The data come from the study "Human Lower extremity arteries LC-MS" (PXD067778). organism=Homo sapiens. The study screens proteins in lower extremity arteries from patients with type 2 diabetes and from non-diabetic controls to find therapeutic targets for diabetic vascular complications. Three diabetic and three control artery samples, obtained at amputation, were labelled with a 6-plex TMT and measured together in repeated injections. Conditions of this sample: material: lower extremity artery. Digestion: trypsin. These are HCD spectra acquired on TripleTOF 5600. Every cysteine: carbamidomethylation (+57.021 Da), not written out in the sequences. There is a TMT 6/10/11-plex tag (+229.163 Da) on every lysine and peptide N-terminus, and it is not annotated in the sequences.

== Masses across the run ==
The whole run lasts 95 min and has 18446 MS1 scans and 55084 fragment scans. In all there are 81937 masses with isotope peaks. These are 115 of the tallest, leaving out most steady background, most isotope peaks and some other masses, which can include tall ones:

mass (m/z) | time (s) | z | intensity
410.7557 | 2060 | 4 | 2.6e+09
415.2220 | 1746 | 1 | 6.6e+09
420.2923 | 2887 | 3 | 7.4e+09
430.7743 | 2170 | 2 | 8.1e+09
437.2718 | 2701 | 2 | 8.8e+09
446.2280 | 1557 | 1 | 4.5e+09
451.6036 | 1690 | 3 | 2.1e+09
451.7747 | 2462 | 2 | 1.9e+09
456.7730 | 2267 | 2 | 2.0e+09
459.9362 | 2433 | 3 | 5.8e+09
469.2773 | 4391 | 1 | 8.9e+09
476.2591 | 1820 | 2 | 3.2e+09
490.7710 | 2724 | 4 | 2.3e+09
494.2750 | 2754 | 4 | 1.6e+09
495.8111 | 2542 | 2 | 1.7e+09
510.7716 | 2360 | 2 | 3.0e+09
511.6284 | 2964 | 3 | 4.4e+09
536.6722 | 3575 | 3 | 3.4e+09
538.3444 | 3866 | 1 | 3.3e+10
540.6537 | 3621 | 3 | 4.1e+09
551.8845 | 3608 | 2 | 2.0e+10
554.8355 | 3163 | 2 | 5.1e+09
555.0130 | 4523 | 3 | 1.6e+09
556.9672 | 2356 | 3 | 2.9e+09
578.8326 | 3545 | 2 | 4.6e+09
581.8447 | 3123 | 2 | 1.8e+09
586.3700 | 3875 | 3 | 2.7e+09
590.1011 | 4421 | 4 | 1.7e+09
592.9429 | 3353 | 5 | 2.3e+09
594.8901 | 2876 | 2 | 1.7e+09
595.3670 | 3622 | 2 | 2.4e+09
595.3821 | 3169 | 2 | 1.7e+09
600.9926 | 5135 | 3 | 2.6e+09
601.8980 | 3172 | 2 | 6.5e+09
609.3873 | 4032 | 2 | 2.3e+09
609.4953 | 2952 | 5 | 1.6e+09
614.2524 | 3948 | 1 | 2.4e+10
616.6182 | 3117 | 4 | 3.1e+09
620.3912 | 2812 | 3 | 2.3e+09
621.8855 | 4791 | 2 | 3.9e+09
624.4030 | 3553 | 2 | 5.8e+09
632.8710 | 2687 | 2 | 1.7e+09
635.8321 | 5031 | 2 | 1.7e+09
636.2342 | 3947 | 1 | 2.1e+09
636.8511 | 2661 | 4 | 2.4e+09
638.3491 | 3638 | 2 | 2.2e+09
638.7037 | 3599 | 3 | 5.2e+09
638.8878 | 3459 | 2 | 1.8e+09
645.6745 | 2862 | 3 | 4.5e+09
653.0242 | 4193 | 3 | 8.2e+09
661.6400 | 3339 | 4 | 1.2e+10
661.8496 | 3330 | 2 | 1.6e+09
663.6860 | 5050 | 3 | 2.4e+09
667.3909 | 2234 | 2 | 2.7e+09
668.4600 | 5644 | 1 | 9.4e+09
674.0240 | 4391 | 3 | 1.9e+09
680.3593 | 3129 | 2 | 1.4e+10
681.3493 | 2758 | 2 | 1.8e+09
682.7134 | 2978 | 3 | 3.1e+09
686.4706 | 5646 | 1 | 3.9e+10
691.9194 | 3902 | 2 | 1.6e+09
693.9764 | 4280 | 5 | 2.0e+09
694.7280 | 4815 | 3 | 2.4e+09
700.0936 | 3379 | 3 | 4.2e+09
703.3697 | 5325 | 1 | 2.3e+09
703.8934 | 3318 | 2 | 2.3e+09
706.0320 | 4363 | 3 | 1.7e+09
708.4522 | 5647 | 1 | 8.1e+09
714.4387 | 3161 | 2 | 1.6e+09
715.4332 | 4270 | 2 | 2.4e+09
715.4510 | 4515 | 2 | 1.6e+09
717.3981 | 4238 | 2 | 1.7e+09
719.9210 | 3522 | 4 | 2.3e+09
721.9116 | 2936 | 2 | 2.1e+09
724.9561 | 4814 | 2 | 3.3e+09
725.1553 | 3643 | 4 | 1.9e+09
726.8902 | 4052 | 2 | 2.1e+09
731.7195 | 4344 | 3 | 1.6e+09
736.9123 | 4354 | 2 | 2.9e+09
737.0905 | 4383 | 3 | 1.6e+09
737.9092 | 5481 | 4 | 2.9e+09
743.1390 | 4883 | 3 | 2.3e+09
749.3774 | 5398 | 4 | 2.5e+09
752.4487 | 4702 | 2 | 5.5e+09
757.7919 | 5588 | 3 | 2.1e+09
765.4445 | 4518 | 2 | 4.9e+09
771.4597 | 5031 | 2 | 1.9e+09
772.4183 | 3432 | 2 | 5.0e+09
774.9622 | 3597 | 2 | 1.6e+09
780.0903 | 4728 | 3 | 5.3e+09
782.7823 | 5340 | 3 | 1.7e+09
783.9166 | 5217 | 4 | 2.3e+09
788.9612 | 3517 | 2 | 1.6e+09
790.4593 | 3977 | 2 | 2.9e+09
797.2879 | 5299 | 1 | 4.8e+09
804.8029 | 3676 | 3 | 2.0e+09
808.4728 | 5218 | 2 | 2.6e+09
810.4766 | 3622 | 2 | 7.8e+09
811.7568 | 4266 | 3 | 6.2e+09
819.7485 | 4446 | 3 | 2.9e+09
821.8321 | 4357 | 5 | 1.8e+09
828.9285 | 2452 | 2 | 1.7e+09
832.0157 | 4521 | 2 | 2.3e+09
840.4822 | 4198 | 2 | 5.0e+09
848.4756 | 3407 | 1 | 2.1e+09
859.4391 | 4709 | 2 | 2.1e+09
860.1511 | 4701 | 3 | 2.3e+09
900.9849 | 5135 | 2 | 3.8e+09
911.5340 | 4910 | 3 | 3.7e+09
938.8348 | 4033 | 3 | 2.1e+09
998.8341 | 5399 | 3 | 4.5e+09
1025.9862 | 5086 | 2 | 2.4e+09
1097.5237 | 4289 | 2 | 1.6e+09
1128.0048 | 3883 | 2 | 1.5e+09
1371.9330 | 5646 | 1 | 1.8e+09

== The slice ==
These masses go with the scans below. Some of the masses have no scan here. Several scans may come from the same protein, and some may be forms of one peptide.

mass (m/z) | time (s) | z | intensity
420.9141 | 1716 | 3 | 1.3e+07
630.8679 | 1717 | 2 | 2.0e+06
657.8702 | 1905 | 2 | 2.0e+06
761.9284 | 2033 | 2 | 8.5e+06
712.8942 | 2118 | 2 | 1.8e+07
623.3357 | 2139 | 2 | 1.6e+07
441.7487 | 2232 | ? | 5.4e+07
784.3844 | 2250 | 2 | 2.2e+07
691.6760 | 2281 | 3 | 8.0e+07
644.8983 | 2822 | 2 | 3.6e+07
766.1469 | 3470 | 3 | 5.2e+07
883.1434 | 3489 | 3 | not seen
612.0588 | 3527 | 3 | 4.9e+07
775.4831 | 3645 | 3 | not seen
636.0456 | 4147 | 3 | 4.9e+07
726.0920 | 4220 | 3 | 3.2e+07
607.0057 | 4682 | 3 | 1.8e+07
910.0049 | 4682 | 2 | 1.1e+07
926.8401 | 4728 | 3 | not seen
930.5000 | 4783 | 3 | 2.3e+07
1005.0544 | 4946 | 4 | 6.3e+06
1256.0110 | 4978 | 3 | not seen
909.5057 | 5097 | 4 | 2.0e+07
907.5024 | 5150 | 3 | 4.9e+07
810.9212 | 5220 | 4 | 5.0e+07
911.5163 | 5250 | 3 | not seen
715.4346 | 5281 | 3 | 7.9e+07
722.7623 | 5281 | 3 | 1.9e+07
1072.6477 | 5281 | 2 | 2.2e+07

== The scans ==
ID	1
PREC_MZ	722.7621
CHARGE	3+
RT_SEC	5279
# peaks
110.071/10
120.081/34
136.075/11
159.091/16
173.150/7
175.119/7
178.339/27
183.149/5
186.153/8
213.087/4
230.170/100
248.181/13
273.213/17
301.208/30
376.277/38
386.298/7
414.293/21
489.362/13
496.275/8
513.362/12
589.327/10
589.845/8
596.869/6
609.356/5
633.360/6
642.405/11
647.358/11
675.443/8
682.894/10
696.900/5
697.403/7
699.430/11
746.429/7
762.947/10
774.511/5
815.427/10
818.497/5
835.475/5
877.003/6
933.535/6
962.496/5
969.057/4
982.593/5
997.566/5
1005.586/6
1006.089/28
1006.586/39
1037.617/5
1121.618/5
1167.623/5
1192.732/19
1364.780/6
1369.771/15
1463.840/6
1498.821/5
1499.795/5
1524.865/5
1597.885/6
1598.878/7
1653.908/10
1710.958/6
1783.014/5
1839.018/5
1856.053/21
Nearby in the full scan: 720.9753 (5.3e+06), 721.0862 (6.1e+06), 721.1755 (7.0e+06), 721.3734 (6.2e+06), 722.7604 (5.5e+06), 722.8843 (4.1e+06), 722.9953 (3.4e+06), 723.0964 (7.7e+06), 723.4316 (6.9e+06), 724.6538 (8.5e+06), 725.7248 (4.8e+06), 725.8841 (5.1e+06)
Match: unidentified

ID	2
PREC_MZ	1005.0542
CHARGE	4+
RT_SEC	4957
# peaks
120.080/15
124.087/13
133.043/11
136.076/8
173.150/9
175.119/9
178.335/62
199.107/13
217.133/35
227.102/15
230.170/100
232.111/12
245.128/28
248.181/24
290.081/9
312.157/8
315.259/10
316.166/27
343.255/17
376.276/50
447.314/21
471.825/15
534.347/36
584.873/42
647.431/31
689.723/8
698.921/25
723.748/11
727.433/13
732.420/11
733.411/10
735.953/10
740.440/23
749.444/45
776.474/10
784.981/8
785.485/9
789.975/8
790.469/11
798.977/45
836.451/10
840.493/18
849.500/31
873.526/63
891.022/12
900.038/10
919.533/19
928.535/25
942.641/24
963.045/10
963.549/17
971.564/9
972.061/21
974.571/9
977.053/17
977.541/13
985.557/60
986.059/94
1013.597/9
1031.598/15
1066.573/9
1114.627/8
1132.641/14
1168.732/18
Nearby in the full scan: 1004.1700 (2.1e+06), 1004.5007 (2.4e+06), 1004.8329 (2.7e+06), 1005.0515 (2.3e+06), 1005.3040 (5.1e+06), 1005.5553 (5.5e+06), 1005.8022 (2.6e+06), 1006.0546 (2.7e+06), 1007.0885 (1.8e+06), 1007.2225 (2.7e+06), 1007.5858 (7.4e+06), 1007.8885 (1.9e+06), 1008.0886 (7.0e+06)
Match: IIEKPEPMTVTTGNPFALECVVTGTPELSAK
Probability: 99%
Alternatives: n/a
Source protein: Titin (TTN, Q8WZ42)
Marked peaks:
ion	m/z
cleaved tag	230.170
b14^2 M+1	986.059
y6	873.526
b14^2	985.557
y1	376.276
b9^2	749.444
b10^2	798.977
b6^2	584.873
y3	534.347
int. PF-CO	217.133
b11^2	849.500
y4	647.431
int. PF	245.128
int. PFA	316.166
b13^2	928.535
b8^2	698.921
b4	942.641
b9-H2O^2	740.440
y2	447.314
b13-H2O^2	919.533
b11-H2O^2	840.493
b6	1168.732
b14-NH3^2	977.053
b1	343.255
b4^2	471.825
immonium F	120.080
y8	1031.598
int. PE	227.102
y9	1132.641
int. TP	199.107
b12-H2O^2	891.022
b10-NH3^2	790.469
immonium C(cam)	133.043
y5	776.474
a1	315.259
int. EC	290.081
y7	974.571
y9-H2O	1114.627
b10-H2O^2	789.975

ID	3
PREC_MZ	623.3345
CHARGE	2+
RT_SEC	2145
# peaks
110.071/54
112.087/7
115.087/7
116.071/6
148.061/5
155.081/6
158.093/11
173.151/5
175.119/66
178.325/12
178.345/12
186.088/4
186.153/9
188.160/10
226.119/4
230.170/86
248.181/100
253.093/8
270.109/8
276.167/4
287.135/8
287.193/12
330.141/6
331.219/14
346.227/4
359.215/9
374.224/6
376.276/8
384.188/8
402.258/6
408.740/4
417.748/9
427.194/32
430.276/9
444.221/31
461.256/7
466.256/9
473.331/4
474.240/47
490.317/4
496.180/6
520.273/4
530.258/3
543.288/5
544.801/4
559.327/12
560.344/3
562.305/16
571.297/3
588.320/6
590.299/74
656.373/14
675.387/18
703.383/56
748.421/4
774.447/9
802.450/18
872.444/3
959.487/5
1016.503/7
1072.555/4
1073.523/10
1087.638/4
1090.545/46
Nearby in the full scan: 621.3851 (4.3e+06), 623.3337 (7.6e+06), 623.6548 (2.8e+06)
Match: GSSELVPGDR
Probability: 99%
Alternatives: n/a
Source protein: Titin (TTN, Q8WZ42)
Marked peaks:
ion	m/z
cleaved tag	230.170
b4	590.299
y1	175.119
b5	703.383
y4-NH3	427.194
y4	444.221
a5	675.387
b6	802.450
a4	562.305
y6	656.373
b1	287.193
y1-NH3	158.093
int. PGD	270.109
b3	461.256
immonium R-NH3	112.087
b2	374.224
y3-NH3	330.141
y9	959.487
y5	543.288
a2	346.227
y8	872.444

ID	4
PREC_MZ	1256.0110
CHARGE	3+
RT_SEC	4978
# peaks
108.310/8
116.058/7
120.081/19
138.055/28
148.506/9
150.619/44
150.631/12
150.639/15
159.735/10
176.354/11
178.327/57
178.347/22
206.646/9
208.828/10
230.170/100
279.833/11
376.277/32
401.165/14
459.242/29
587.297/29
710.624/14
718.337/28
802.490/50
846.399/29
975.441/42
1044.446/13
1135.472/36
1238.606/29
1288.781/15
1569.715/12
Match: NDAGMQECFATLSVLEPATIVEKPESIK at M+1
Probability: 90%
Alternatives: n/a
Source protein: Titin (TTN, Q8WZ42)
Marked peaks:
ion	m/z
cleaved tag	230.170
y5	802.490
b7	975.441
b8	1135.472
y1	376.277
b6	846.399
b4	587.297
b2	459.242
b5	718.337
immonium F	120.081
y7	1288.781

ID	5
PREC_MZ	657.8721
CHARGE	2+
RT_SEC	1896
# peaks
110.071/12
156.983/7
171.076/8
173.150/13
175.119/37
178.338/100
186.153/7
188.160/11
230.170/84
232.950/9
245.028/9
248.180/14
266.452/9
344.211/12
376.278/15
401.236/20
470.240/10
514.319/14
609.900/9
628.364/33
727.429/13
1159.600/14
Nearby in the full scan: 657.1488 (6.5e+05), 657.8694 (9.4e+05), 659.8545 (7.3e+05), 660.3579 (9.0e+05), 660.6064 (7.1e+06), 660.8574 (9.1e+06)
Match: NGINVTPSQR
Probability: 99%
Alternatives: n/a
Source protein: Titin (TTN, Q8WZ42)
Marked peaks:
ion	m/z
cleaved tag	230.170
y1	175.119
b4	628.364
b2	401.236
b3	514.319
b5	727.429
b1	344.211
y4-NH3	470.240

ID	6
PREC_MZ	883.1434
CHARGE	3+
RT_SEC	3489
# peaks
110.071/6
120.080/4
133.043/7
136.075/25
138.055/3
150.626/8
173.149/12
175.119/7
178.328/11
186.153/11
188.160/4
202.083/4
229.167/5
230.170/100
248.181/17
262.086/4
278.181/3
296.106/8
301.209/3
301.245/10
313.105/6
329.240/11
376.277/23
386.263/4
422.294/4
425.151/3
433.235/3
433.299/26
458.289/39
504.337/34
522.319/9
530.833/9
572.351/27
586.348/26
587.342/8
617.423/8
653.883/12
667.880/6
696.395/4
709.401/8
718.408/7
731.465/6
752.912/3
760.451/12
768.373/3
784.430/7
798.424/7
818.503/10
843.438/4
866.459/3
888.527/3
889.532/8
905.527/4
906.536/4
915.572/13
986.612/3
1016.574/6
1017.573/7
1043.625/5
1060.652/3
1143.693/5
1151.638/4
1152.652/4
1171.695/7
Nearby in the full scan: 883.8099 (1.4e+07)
Match: VGKGDAGQYTCYASNIAGK
Probability: 99%
Alternatives: n/a
Source protein: Titin (TTN, Q8WZ42)
Marked peaks:
ion	m/z
cleaved tag	230.170
b5^2	458.289
y3	504.337
y2	433.299
b8^2	586.348
immonium Y	136.075
y1	376.277
b5	915.572
b1	329.240
a1	301.245
y6	818.503
b7^2	522.319
y4	617.423
b10-H2O^2	709.401
y7	889.532
int. GKGD	587.342
b10^2	718.408
immonium C(cam)	133.043
b11^2	798.424
b8	1171.695
y5	731.465
b9^2	667.880
b7	1043.625
a8	1143.693
int. TC	262.086
int. SN	202.083
b2	386.263
b6	986.612
int. YTC	425.151

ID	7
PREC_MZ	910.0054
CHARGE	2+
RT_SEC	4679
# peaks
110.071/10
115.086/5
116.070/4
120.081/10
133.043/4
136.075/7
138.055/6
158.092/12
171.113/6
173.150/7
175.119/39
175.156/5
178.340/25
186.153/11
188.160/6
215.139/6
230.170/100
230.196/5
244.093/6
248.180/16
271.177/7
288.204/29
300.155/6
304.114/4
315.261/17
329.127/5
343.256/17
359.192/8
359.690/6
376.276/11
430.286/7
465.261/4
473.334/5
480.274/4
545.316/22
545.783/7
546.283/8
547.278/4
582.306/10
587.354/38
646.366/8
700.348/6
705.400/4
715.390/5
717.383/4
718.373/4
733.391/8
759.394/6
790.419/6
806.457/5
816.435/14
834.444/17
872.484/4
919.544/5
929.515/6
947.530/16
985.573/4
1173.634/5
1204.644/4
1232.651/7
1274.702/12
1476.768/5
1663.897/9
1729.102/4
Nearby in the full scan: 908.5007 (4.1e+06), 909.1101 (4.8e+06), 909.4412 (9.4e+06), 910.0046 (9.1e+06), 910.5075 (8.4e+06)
Match: LSDTSTLIGDAVELR
Probability: 99%
Alternatives: n/a
Source protein: Titin (TTN, Q8WZ42)
Marked peaks:
ion	m/z
cleaved tag	230.170
y1	175.119
y5	587.354
y2	288.204
b3	545.316
b1	343.256
b6	834.444
a1	315.261
b7	947.530
b6-H2O	816.435
y12	1274.702
y1-NH3	158.092
b5	733.391
b4	646.366
b2	430.286
b10	1232.651
y2-NH3	271.177
int. AVE	300.155
int. GDA	244.093
int. TL	215.139
int. IG	171.113
y7	759.394
b7-H2O	929.515
y11	1173.634
b5-H2O	715.390
y14	1476.768
y8	872.484
int. SDT	304.114
a5	705.400
y9	985.573

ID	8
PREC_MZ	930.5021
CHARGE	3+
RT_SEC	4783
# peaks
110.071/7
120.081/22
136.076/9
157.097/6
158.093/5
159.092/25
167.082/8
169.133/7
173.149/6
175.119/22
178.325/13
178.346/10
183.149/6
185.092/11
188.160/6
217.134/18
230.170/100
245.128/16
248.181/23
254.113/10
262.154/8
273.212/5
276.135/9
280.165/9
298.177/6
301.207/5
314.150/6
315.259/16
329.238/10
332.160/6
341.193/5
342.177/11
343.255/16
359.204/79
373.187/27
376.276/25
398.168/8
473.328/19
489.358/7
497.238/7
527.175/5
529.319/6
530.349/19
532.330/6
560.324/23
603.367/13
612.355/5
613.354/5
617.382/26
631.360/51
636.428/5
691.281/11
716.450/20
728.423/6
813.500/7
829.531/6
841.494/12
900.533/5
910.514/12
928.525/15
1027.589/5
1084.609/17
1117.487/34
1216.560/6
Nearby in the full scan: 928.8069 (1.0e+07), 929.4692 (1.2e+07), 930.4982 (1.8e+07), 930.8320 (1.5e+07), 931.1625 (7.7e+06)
Match: VSGSAPISVGWFQDGNEIVSGPK
Probability: 99%
Alternatives: n/a
Source protein: Titin (TTN, Q8WZ42)
Marked peaks:
ion	m/z
cleaved tag	230.170
b5	631.360
y4	617.382
y1	376.276
immonium W	159.092
b4	560.324
immonium F	120.081
y5	716.450
y2	473.328
y3	530.349
b10	1084.609
b8	928.525
a5	603.367
b7	841.494
b8-H2O	910.514
b1	329.238
int. PIS-H2O	280.165
a7	813.500
int. PIS	298.177
a4	532.330
y6	829.531
b5-H2O	613.354
b9	1027.589
a8	900.533

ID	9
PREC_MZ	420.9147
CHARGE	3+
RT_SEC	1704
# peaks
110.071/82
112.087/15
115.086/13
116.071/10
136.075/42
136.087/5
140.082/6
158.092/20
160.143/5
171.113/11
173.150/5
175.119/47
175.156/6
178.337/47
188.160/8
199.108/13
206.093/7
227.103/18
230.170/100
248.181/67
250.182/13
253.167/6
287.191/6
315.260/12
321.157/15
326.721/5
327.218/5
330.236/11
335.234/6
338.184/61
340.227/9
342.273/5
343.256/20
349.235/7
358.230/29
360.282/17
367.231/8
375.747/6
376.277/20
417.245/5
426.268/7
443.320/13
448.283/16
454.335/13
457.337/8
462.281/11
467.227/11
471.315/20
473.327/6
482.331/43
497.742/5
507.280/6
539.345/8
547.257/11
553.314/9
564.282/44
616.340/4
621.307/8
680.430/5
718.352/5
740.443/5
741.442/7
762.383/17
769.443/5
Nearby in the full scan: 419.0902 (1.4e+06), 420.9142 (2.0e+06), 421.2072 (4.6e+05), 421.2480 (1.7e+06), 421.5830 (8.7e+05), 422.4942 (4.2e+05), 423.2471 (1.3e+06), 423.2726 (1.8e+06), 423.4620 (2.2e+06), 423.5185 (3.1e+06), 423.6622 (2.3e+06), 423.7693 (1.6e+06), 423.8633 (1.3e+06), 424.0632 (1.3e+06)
Match: LRPTPEYR
Probability: 99%
Alternatives: n/a
Source protein: Titin (TTN, Q8WZ42)
Marked peaks:
ion	m/z
cleaved tag	230.170
y2	338.184
y1	175.119
y4	564.282
b2-NH3	482.331
immonium Y	136.075
y1-NH3	158.092
b1	343.256
y6	762.383
immonium R-NH3	112.087
y2-NH3	321.157
b2^2	250.182
a1	315.260
b6^2	462.281
y3	467.227
y4-NH3	547.257
b4-H2O^2	340.227
b4^2	349.235
b4-NH3	680.430

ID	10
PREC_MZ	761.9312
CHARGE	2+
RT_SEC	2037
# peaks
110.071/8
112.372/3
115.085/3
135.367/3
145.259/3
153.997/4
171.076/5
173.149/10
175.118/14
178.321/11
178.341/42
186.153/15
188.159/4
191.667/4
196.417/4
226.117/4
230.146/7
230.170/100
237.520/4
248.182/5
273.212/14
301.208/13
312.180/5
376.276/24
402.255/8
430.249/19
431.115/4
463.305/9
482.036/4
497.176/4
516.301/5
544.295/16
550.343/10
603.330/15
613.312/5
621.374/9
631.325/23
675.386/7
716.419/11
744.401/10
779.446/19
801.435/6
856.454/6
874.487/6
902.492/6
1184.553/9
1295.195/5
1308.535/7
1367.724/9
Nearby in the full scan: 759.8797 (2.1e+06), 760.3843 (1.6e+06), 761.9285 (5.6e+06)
Match: AENSIGTASSK
Probability: 99%
Alternatives: n/a
Source protein: Titin (TTN, Q8WZ42)
Marked peaks:
ion	m/z
cleaved tag	230.170
y1	376.276
b4	631.325
b2	430.249
y6	779.446
b3	544.295
a4	603.330
a1	273.212
b1	301.208
a5	716.419
b5	744.401
y3	550.343
y4	621.374
y2	463.305
a2	402.255
b6	801.435
b7	902.492
a7	874.487
a3	516.301
b4-H2O	613.312

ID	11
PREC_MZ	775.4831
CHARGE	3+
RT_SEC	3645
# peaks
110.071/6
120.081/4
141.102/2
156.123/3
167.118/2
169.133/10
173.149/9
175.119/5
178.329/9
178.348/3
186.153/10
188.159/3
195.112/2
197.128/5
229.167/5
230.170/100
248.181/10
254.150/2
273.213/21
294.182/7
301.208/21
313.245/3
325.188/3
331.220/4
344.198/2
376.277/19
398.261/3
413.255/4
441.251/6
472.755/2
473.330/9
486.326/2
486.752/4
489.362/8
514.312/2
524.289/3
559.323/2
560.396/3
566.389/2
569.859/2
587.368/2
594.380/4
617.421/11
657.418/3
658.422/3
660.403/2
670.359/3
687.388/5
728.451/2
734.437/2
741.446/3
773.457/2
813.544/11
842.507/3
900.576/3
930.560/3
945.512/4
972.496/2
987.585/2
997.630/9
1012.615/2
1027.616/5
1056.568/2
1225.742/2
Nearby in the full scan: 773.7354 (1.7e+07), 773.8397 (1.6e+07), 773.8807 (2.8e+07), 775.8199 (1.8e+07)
Match: APPVFTQKPSPVGALK
Probability: 99%
Alternatives: n/a
Source protein: Titin (TTN, Q8WZ42)
Marked peaks:
ion	m/z
cleaved tag	230.170
a1	273.213
b1	301.208
y1	376.277
y6	813.544
y4	617.421
y8	997.630
y2	489.362
int. PPV	294.182
int. PPVF	441.251
immonium F	120.081
b4	594.380
b2	398.261
b6	842.507
int. PPVFTQ	670.359
b5	741.446
int. PVGA	325.188
y7	900.576
int. PVFTQK	930.560
y3	560.396
int. PVF	344.198
a4	566.389
int. PVG	254.150
int. FTQK	734.437
y15^2	1012.615

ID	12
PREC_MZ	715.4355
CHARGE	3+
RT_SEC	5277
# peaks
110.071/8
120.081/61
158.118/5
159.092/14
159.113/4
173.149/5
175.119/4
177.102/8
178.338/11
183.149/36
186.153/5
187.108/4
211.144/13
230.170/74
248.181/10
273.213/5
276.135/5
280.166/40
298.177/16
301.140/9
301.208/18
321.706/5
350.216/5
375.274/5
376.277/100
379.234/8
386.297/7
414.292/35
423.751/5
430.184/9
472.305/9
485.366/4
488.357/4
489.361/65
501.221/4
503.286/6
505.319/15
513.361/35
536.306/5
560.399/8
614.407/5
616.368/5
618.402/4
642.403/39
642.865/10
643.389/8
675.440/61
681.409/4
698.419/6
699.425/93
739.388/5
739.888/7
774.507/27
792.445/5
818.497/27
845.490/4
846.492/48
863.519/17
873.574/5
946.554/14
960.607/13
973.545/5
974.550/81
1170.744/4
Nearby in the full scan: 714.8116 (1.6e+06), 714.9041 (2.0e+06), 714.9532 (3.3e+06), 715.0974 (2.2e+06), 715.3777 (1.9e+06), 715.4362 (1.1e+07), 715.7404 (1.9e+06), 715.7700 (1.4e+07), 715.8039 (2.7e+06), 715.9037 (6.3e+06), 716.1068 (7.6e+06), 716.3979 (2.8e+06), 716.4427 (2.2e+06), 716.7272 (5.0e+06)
Match: AIVEGFQPISVVWLK
Probability: 99%
Alternatives: n/a
Source protein: Titin (TTN, Q8WZ42)
Marked peaks:
ion	m/z
y1	376.277
b5	699.425
b7	974.550
cleaved tag	230.170
y2	489.361
immonium F	120.081
y3	675.440
b6	846.492
int. PIS-H2O	280.166
b4	642.403
int. PI-CO	183.149
b3	513.361
b2	414.292
a6	818.497
y4	774.507
b1	301.208
int. PIS	298.177
a7	946.554
immonium W	159.092
y6	960.607
int. PI	211.144
a2	386.297
a4	614.407
y5	873.574
int. FQ	276.135
a1	273.213
int. SV-CO	159.113
a3	485.366
int. SV	187.108
y8	1170.744
b5-H2O	681.409

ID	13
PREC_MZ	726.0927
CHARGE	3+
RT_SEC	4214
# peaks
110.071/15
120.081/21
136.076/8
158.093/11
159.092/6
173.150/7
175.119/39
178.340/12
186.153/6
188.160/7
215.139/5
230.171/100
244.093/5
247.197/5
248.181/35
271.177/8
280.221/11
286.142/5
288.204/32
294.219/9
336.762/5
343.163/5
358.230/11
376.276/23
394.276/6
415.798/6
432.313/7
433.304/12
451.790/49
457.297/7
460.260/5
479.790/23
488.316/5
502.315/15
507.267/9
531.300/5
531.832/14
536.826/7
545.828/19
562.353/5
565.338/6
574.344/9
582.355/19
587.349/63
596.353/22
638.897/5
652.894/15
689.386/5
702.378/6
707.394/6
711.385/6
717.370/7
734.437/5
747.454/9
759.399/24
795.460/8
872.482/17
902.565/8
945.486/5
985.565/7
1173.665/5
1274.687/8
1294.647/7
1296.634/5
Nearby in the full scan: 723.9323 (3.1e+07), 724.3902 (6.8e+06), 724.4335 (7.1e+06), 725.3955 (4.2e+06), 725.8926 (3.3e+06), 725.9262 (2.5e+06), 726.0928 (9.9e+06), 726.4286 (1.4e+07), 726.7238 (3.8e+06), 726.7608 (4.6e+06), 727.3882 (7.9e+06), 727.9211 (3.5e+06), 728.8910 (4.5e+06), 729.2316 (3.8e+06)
Compared with scan 7, this peptide measures about 357.26 Da heavier. The peaks in common include that scan's y1, y2, y5, y7, y8, y9 and y12. Moved by the same mass: that scan's b3 to 902.565 (b4 here).
Match: KLSDTSTLIGDAVELR
Probability: 99%
Alternatives: n/a
Source protein: Titin (TTN, Q8WZ42)
Marked peaks:
ion	m/z
cleaved tag	230.171
y5	587.349
b4^2	451.790
y1	175.119
y2	288.204
y7	759.399
b7^2	596.353
b6^2	545.828
y8	872.482
b5^2	502.315
b8^2	652.894
y1-NH3	158.093
b1^2	294.219
y2-NH3	271.177
b4	902.565
b11^2	795.460
y12	1274.687
y9	985.565
b6-H2O^2	536.826
y6	702.378
b3^2	394.276
int. GDA	244.093
int. TL	215.139
int. IGD	286.142
int. GDAV	343.163

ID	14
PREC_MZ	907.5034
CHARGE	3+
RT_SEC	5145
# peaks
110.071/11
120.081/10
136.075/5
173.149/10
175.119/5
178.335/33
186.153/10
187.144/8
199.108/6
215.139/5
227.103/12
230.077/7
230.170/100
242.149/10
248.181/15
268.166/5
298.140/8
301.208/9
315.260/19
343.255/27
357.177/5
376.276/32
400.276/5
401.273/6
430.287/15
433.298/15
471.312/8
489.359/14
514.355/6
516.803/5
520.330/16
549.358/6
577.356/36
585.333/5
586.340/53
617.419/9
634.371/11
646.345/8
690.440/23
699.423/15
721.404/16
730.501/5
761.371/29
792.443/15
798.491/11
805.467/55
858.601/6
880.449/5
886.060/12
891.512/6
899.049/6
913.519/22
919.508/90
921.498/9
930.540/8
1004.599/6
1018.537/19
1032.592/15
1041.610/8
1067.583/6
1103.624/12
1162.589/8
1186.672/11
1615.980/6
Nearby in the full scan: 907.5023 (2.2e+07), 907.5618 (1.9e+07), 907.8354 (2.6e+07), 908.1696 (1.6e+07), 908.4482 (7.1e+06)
Match: ISFIDNIATLQLGSPEASNSGK
Probability: 99%
Alternatives: n/a
Source protein: Titin (TTN, Q8WZ42)
Marked peaks:
ion	m/z
cleaved tag	230.170
b6	919.508
b5	805.467
b3	577.356
y1	376.276
b1	343.255
b4	690.440
y8	1018.537
a1	315.260
y5	721.404
y3	520.330
b7	1032.592
y2	433.298
y6	792.443
b2	430.287
b8	1103.624
int. PE	227.103
b9-H2O	1186.672
y4	634.371
int. LQ	242.149
immonium F	120.081
y10	1162.589
int. TL-CO	187.144
int. PEA	298.140
int. DN	230.077
a6	891.512
a3	549.358
int. PE-CO	199.108
a7	1004.599
int. TL	215.139

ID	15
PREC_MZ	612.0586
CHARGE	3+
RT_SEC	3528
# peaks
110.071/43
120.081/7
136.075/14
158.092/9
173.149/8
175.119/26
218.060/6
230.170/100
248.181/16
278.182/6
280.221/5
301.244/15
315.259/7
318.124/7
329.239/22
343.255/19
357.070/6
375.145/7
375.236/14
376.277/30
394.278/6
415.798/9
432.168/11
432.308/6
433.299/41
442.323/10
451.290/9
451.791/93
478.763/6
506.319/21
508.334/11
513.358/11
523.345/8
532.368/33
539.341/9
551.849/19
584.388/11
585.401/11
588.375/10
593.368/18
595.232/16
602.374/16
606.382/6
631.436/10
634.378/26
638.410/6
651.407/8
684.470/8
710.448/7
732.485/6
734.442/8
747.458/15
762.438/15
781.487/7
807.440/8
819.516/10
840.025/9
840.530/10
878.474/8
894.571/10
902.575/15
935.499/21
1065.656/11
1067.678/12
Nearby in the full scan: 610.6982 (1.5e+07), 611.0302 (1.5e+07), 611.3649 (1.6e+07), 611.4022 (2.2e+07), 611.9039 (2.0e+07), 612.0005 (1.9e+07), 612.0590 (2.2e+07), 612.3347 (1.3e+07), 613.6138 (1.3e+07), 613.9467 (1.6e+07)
Match: KLSDISTVVGK
Probability: 98%
Alternatives: n/a
Source protein: Titin (TTN, Q8WZ42)
Marked peaks:
ion	m/z
cleaved tag	230.170
b4^2	451.791
y2	433.299
y3	532.368
y1	376.277
b6^2	551.849
b7-H2O^2	593.368
b7^2	602.374
b4	902.575
b5^2	508.334
y6	819.516
y4	631.436
b3^2	394.278
y5	732.485
p-NH3^3	606.382
Probably co-isolated: LYQQHGAGLFDVTR [z=3] - y1 175.119, y3 375.236, b2 506.319, b3 634.378, b4 762.438, y7 807.440, y8 878.474, y9 935.499

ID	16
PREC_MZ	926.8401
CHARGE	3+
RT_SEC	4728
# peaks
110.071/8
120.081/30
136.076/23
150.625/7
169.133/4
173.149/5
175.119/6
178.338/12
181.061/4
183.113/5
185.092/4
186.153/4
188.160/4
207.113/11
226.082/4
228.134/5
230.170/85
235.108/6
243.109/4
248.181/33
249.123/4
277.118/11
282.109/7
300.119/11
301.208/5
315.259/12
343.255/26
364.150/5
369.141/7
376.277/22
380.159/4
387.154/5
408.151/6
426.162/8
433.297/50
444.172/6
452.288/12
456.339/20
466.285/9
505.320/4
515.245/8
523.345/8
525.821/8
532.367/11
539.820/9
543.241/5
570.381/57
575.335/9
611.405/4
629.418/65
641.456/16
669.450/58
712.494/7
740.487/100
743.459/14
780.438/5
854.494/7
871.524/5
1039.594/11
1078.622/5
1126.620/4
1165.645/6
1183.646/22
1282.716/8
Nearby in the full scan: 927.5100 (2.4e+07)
Match: IINVAPSDSGVYSFEVQNPVGK
Probability: 99%
Alternatives: n/a
Source protein: Titin (TTN, Q8WZ42)
Marked peaks:
ion	m/z
b5	740.487
cleaved tag	230.170
y4	629.418
b4	669.450
b3	570.381
y2	433.297
immonium F	120.081
b1	343.255
immonium Y	136.076
y1	376.277
b10	1183.646
b2	456.339
a4	641.456
y5	743.459
a1	315.259
int. FE	277.118
int. SF-CO	207.113
b8	1039.594
int. PSD	300.119
y3	532.367
b11	1282.716
a5	712.494
y6-NH3	854.494
int. PSD-H2O	282.109
int. PSDSG	444.172
int. SF	235.108
b10-H2O	1165.645
int. PSDSGV	543.241
int. PSDS	387.154
int. SFE	364.150
y6	871.524
int. IN	228.134
int. FE-CO	249.123
int. PS	185.092
b9	1126.620
y4-H2O	611.405
int. QN	243.109

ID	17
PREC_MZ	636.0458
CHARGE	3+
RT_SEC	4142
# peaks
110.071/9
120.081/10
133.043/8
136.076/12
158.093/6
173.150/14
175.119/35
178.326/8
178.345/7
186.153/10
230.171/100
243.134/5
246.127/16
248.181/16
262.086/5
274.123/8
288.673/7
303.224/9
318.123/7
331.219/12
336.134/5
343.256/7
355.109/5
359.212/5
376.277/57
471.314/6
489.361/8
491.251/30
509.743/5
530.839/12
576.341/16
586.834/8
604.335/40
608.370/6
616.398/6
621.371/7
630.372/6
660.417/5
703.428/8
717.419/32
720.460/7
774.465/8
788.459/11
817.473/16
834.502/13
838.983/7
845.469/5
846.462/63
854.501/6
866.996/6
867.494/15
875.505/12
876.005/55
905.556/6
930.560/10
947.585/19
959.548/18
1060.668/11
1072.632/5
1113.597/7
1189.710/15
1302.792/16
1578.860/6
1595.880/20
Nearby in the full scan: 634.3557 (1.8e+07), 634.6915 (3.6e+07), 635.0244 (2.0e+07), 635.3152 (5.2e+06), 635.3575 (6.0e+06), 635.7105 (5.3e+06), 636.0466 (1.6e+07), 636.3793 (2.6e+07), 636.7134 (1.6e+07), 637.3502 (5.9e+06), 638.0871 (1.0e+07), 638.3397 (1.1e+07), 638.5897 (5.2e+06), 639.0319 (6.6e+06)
Match: TCILEILNSTKR
Probability: 99%
Alternatives: n/a
Source protein: Titin (TTN, Q8WZ42)
Marked peaks:
ion	m/z
cleaved tag	230.171
b5	846.462
b3	604.335
y1	175.119
b4	717.419
b2	491.251
y6	947.585
b6	959.548
y5-NH3	817.473
a3	576.341
y9	1302.792
int. CI-CO	246.127
y8	1189.710
y5	834.502
b1	331.219
y7^2	530.839
y7	1060.668
y11^2	788.459
y6-NH3	930.560
a1	303.224
y4-NH3	703.428
int. CI	274.123
immonium C(cam)	133.043
y4	720.460
y1-NH3	158.093
y3-NH3	616.398
p-NH3^3	630.372
b7	1072.632
int. LE	243.134

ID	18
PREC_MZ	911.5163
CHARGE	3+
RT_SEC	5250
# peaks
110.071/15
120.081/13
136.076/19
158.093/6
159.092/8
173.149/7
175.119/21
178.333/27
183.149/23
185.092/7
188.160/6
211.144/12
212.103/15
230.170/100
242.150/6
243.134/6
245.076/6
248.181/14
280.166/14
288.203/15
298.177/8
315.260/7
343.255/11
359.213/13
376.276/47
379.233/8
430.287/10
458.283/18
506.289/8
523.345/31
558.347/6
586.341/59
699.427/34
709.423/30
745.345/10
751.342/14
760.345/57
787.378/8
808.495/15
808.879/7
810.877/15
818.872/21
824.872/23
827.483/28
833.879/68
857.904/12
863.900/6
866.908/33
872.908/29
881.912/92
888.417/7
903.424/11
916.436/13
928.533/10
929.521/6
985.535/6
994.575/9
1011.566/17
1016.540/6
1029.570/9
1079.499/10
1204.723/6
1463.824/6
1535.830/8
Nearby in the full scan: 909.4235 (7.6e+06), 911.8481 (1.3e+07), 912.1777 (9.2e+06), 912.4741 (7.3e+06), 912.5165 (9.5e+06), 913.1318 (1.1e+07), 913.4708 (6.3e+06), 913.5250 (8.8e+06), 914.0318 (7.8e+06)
Match: EVQLQTTIEGAEPISVVWFK
Probability: 99%
Alternatives: n/a
Source protein: Titin (TTN, Q8WZ42)
Marked peaks:
ion	m/z
cleaved tag	230.170
b3	586.341
y1	376.276
b4	699.427
y2	523.345
y3	709.423
b5	827.483
b2	458.283
b7-H2O	1011.566
y4	808.495
int. PIS-H2O	280.166
b1	359.213
immonium F	120.081
b6	928.533
a2	430.287
b7	1029.570
int. PIS	298.177
immonium W	159.092
a3	558.347
y8	1204.723

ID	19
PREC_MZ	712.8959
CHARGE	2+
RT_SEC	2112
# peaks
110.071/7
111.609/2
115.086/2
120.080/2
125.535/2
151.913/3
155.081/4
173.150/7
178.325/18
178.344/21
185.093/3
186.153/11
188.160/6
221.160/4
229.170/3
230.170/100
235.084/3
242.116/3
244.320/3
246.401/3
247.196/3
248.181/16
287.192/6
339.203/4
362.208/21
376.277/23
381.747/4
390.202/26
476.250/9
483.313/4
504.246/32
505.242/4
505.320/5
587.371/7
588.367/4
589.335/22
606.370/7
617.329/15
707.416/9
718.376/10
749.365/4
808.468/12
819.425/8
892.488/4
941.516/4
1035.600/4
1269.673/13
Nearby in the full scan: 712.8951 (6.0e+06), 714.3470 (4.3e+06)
Match: CNITTTEK
Probability: 99%
Alternatives: n/a
Source protein: Titin (TTN, Q8WZ42)
Marked peaks:
ion	m/z
cleaved tag	230.170
b2	504.246
b1	390.202
y1	376.277
a3	589.335
a1	362.208
b3	617.329
y5	808.468
b4	718.376
y4	707.416
a2	476.250
b5	819.425
y3	606.370
y2	505.320
y7	1035.600

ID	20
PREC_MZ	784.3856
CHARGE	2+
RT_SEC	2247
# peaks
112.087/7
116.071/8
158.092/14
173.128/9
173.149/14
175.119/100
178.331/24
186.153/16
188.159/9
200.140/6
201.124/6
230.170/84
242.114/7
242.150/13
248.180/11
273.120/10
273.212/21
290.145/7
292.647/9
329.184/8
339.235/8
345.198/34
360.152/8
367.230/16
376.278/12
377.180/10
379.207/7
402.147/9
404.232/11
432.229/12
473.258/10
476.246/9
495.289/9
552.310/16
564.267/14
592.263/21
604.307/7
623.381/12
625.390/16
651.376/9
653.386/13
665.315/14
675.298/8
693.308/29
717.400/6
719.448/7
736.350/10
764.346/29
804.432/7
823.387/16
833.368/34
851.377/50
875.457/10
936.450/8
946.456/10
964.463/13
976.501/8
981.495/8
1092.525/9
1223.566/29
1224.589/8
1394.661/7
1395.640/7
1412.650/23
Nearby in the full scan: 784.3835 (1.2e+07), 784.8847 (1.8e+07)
Match: DSCTASLQVSDR
Probability: 99%
Alternatives: n/a
Source protein: Titin (TTN, Q8WZ42)
Marked peaks:
ion	m/z
y1	175.119
cleaved tag	230.170
b6	851.377
b1	345.198
b6-H2O	833.368
y11	1223.566
b4	693.308
b5	764.346
b3	592.263
a6	823.387
y1-NH3	158.092
a3	564.267
a4	665.315
int. LQ	242.150
b7	964.463
b2	432.229
a2	404.232
a5	736.350
y2-NH3	273.120
y8	875.457
y3	377.180
b7-H2O	946.456
b8	1092.525
int. SL-CO	173.128
y4	476.246
b4-H2O	675.298
int. SLQ	329.184
y9	976.501
y3-NH3	360.152
y2	290.145
y7	804.432
immonium R-NH3	112.087
y5	604.307
y6	717.400
int. SL	201.124

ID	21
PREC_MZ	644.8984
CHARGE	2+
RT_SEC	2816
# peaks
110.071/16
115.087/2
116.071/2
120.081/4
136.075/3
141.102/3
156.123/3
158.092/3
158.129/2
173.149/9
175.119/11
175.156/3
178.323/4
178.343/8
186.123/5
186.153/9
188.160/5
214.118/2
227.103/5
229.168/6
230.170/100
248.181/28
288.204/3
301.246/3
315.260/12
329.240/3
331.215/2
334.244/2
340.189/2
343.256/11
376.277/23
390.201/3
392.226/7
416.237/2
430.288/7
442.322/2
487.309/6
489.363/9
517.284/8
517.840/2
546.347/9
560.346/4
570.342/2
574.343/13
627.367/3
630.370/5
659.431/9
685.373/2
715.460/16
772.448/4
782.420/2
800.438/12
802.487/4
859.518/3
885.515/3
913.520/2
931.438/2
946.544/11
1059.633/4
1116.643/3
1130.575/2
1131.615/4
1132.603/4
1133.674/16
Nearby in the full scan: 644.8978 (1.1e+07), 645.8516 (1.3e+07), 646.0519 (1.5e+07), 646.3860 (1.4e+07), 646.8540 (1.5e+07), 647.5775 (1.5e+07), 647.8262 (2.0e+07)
Match: ISGSPEIK
Probability: 99%
Alternatives: n/a
Source protein: Titin (TTN, Q8WZ42)
Marked peaks:
ion	m/z
cleaved tag	230.170
y1	376.277
y4	715.460
b4	574.343
b6	800.438
a1	315.260
b1	343.256
y7	946.544
y2	489.363
a4	546.347
b2	430.288
b3	487.309
a6	772.448
y5	802.487
y6	859.518
b7	913.520
b6-H2O	782.420
int. PEI	340.189

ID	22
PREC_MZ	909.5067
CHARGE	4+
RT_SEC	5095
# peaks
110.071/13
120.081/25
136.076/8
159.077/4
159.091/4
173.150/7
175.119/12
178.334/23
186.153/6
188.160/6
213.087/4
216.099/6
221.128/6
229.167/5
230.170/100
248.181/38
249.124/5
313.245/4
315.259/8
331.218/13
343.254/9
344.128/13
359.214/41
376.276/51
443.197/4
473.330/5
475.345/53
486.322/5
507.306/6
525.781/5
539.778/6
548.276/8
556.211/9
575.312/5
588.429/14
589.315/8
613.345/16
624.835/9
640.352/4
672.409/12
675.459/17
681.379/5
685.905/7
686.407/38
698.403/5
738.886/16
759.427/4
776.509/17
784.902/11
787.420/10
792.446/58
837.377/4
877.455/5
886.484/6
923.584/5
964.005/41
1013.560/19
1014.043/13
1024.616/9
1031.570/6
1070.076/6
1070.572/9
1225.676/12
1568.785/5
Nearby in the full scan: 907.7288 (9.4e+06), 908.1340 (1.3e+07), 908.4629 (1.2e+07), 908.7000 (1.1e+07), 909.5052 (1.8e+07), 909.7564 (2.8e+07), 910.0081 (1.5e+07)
Match: EPPSFVQKPDPMDVLTGTNVTFTSIVK
Probability: 99%
Alternatives: n/a
Source protein: Titin (TTN, Q8WZ42)
Marked peaks:
ion	m/z
cleaved tag	230.170
b10^2	792.446
y2	475.345
y1	376.276
b1	359.214
b13^2	964.005
b8^2	686.407
immonium F	120.081
y4	675.459
y5	776.509
y3	588.429
a1	331.218
int. DPM	344.128
b5	787.420
y7	1024.616
b15^2 M+1	1070.572
int. PDPMD	556.211
int. TF-CO	221.128
b6	886.484
b15^2	1070.076
int. TN	216.099
y11^2	698.403
int. TF	249.124
y6	923.584
int. QK	486.322
int. TG	159.077
int. PMDV	443.197
b4	640.352
int. PD	213.087
a5	759.427

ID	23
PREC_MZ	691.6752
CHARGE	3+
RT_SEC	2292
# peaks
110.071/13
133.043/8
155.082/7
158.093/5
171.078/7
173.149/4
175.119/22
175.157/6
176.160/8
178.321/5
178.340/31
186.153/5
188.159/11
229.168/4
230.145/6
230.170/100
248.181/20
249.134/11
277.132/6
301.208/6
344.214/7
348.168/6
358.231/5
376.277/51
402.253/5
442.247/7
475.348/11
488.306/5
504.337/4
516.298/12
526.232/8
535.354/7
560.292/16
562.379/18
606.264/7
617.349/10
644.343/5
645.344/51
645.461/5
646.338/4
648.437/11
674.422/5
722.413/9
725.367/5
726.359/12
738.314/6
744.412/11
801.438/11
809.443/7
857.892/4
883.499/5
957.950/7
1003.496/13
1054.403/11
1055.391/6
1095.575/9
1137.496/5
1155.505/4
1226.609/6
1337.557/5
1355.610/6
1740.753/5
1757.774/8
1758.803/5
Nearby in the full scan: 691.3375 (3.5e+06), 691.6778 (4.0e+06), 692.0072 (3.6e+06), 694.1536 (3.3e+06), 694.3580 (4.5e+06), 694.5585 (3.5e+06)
Match: ATNEVGSDTCSCSVK
Probability: 99%
Alternatives: n/a
Source protein: Titin (TTN, Q8WZ42)
Marked peaks:
ion	m/z
cleaved tag	230.170
b4	645.344
y1	376.277
y3	562.379
b8	1003.496
b3	516.298
b5	744.412
y2	475.348
b6	801.438
a4	617.349
y4	722.413
immonium C(cam)	133.043
y5	809.443
b1	301.208
a3	488.306
b2	402.253

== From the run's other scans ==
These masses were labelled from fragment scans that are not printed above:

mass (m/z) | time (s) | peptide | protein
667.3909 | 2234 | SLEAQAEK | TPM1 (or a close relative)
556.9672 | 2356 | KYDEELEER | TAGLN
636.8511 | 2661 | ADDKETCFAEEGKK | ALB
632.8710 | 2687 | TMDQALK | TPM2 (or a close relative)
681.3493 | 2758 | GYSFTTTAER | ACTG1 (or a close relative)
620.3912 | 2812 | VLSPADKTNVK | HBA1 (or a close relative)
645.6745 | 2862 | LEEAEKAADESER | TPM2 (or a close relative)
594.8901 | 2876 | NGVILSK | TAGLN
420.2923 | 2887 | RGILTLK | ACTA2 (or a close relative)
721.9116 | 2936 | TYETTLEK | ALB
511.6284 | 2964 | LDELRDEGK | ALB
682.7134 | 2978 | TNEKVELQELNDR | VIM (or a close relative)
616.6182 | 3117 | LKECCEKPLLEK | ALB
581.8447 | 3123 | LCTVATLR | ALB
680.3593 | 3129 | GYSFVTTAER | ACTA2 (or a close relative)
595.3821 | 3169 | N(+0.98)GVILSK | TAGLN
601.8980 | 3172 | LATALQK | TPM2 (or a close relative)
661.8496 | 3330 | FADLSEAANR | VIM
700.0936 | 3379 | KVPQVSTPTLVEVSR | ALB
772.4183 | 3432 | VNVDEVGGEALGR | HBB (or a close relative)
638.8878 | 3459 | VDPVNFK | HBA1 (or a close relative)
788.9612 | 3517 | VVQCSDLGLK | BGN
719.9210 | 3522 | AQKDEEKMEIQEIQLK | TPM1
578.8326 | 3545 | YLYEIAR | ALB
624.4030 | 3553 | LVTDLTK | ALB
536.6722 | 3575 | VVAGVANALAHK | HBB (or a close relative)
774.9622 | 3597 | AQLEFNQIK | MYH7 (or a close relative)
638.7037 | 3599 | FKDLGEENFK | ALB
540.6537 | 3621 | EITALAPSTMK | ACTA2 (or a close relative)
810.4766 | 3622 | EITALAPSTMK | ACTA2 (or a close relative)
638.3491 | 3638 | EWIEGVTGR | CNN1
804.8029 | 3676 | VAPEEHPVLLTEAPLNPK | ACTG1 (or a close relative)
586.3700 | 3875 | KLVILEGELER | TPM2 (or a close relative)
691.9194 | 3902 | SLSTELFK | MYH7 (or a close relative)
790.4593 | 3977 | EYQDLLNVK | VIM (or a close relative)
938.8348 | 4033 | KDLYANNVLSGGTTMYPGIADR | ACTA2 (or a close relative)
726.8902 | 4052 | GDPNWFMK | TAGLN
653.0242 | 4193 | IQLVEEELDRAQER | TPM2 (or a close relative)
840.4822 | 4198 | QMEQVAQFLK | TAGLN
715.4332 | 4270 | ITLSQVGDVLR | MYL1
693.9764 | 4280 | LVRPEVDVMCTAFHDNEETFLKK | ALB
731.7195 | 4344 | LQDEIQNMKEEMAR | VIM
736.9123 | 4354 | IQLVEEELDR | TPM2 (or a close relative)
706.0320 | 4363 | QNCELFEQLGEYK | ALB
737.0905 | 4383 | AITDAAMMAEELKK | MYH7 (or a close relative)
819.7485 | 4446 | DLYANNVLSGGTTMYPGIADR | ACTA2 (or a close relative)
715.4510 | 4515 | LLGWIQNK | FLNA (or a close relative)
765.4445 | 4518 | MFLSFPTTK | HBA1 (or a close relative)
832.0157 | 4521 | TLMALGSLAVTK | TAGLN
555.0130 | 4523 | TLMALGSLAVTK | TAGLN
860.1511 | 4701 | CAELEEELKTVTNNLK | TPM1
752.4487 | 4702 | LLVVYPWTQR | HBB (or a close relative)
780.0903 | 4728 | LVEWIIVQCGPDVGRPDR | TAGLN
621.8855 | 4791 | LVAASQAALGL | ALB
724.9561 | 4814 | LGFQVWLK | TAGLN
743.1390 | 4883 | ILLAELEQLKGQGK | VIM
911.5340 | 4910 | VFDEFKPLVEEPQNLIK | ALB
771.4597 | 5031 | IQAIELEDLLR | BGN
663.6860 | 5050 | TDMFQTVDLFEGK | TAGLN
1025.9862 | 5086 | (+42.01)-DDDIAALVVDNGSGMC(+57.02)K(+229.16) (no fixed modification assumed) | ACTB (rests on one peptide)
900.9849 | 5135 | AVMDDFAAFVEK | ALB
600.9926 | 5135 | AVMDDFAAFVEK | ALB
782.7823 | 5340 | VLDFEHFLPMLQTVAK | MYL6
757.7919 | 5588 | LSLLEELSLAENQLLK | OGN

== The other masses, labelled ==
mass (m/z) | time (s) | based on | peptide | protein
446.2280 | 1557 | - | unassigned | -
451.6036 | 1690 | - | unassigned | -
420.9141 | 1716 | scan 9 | LRPTPEYR | TTN
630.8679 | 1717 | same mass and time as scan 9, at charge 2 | LRPTPEYR | TTN
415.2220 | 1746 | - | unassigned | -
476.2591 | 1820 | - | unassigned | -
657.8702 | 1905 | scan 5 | NGINVTPSQR | TTN
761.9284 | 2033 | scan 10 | AENSIGTASSK | TTN
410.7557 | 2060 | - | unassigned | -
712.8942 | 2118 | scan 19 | CNITTTEK | TTN
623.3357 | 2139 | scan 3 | GSSELVPGDR | TTN
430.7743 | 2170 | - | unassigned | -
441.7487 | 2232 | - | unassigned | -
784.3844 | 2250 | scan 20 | DSCTASLQVSDR | TTN
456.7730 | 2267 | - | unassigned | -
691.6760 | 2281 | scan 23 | ATNEVGSDTCSCSVK | TTN
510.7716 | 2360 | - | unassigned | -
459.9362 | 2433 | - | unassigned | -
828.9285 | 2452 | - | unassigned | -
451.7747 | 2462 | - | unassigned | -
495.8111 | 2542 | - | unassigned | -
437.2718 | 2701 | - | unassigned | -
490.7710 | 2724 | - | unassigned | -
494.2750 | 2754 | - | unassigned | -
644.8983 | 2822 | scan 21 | ISGSPEIK | TTN
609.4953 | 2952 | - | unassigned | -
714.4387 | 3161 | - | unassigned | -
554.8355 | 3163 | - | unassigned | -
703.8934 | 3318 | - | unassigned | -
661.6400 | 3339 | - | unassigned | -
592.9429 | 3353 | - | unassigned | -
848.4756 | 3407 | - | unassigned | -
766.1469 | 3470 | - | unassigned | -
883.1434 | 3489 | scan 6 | VGKGDAGQYTCYASNIAGK | TTN
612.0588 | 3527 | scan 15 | KLSDISTVVGK | TTN
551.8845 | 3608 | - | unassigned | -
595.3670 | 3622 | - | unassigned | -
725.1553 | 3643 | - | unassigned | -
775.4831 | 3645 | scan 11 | APPVFTQKPSPVGALK | TTN
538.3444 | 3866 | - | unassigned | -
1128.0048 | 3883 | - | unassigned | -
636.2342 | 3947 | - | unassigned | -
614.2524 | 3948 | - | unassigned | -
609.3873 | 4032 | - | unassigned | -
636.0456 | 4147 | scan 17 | TCILEILNSTKR | TTN
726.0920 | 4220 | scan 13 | KLSDTSTLIGDAVELR | TTN
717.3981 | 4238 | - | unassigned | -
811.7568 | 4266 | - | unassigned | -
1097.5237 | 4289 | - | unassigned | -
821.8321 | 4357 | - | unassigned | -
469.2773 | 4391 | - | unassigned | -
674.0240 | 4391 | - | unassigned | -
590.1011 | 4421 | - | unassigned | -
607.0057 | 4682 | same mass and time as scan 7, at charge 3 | LSDTSTLIGDAVELR | TTN
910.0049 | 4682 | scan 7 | LSDTSTLIGDAVELR | TTN
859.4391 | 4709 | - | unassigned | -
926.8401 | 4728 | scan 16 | IINVAPSDSGVYSFEVQNPVGK | TTN
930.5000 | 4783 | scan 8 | VSGSAPISVGWFQDGNEIVSGPK | TTN
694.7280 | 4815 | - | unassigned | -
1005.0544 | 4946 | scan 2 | IIEKPEPMTVTTGNPFALECVVTGTPELSAK | TTN
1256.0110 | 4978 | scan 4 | NDAGMQECFATLSVLEPATIVEKPESIK at M+1 | TTN
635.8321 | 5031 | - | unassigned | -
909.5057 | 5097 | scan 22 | EPPSFVQKPDPMDVLTGTNVTFTSIVK | TTN
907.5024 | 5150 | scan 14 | ISFIDNIATLQLGSPEASNSGK | TTN
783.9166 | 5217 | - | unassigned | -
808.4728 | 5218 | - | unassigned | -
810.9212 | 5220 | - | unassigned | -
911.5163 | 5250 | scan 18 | EVQLQTTIEGAEPISVVWFK | TTN
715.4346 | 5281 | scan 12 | AIVEGFQPISVVWLK | TTN
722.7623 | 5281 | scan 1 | unassigned | -
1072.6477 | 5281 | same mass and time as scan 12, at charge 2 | AIVEGFQPISVVWLK | TTN
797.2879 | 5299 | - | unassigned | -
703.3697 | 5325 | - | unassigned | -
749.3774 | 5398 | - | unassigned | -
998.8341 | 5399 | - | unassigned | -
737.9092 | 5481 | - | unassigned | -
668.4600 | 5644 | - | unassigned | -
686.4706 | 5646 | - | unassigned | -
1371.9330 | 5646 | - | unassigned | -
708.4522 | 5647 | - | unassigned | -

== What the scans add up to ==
- Scans 2, 3, 4, 5, 6, 7, 8, 9, 10, 11, 12, 13, 14, 15, 16, 17, 18, 19, 20, 21, 22 and 23: 22 peptides of Titin (TTN, Q8WZ42). These scans cover residues 6967-6978, 7046-7053, 7080-7090, 7315-7322, 7383-7398, 7459-7473, 7483-7513, 7527-7548, 7574-7604, 7691-7713, 8201-8219, 8424-8454, 8496-8523, 8572-8605, 8700-8726, 8738-8747 and 8831-8848 of its 34350 residues.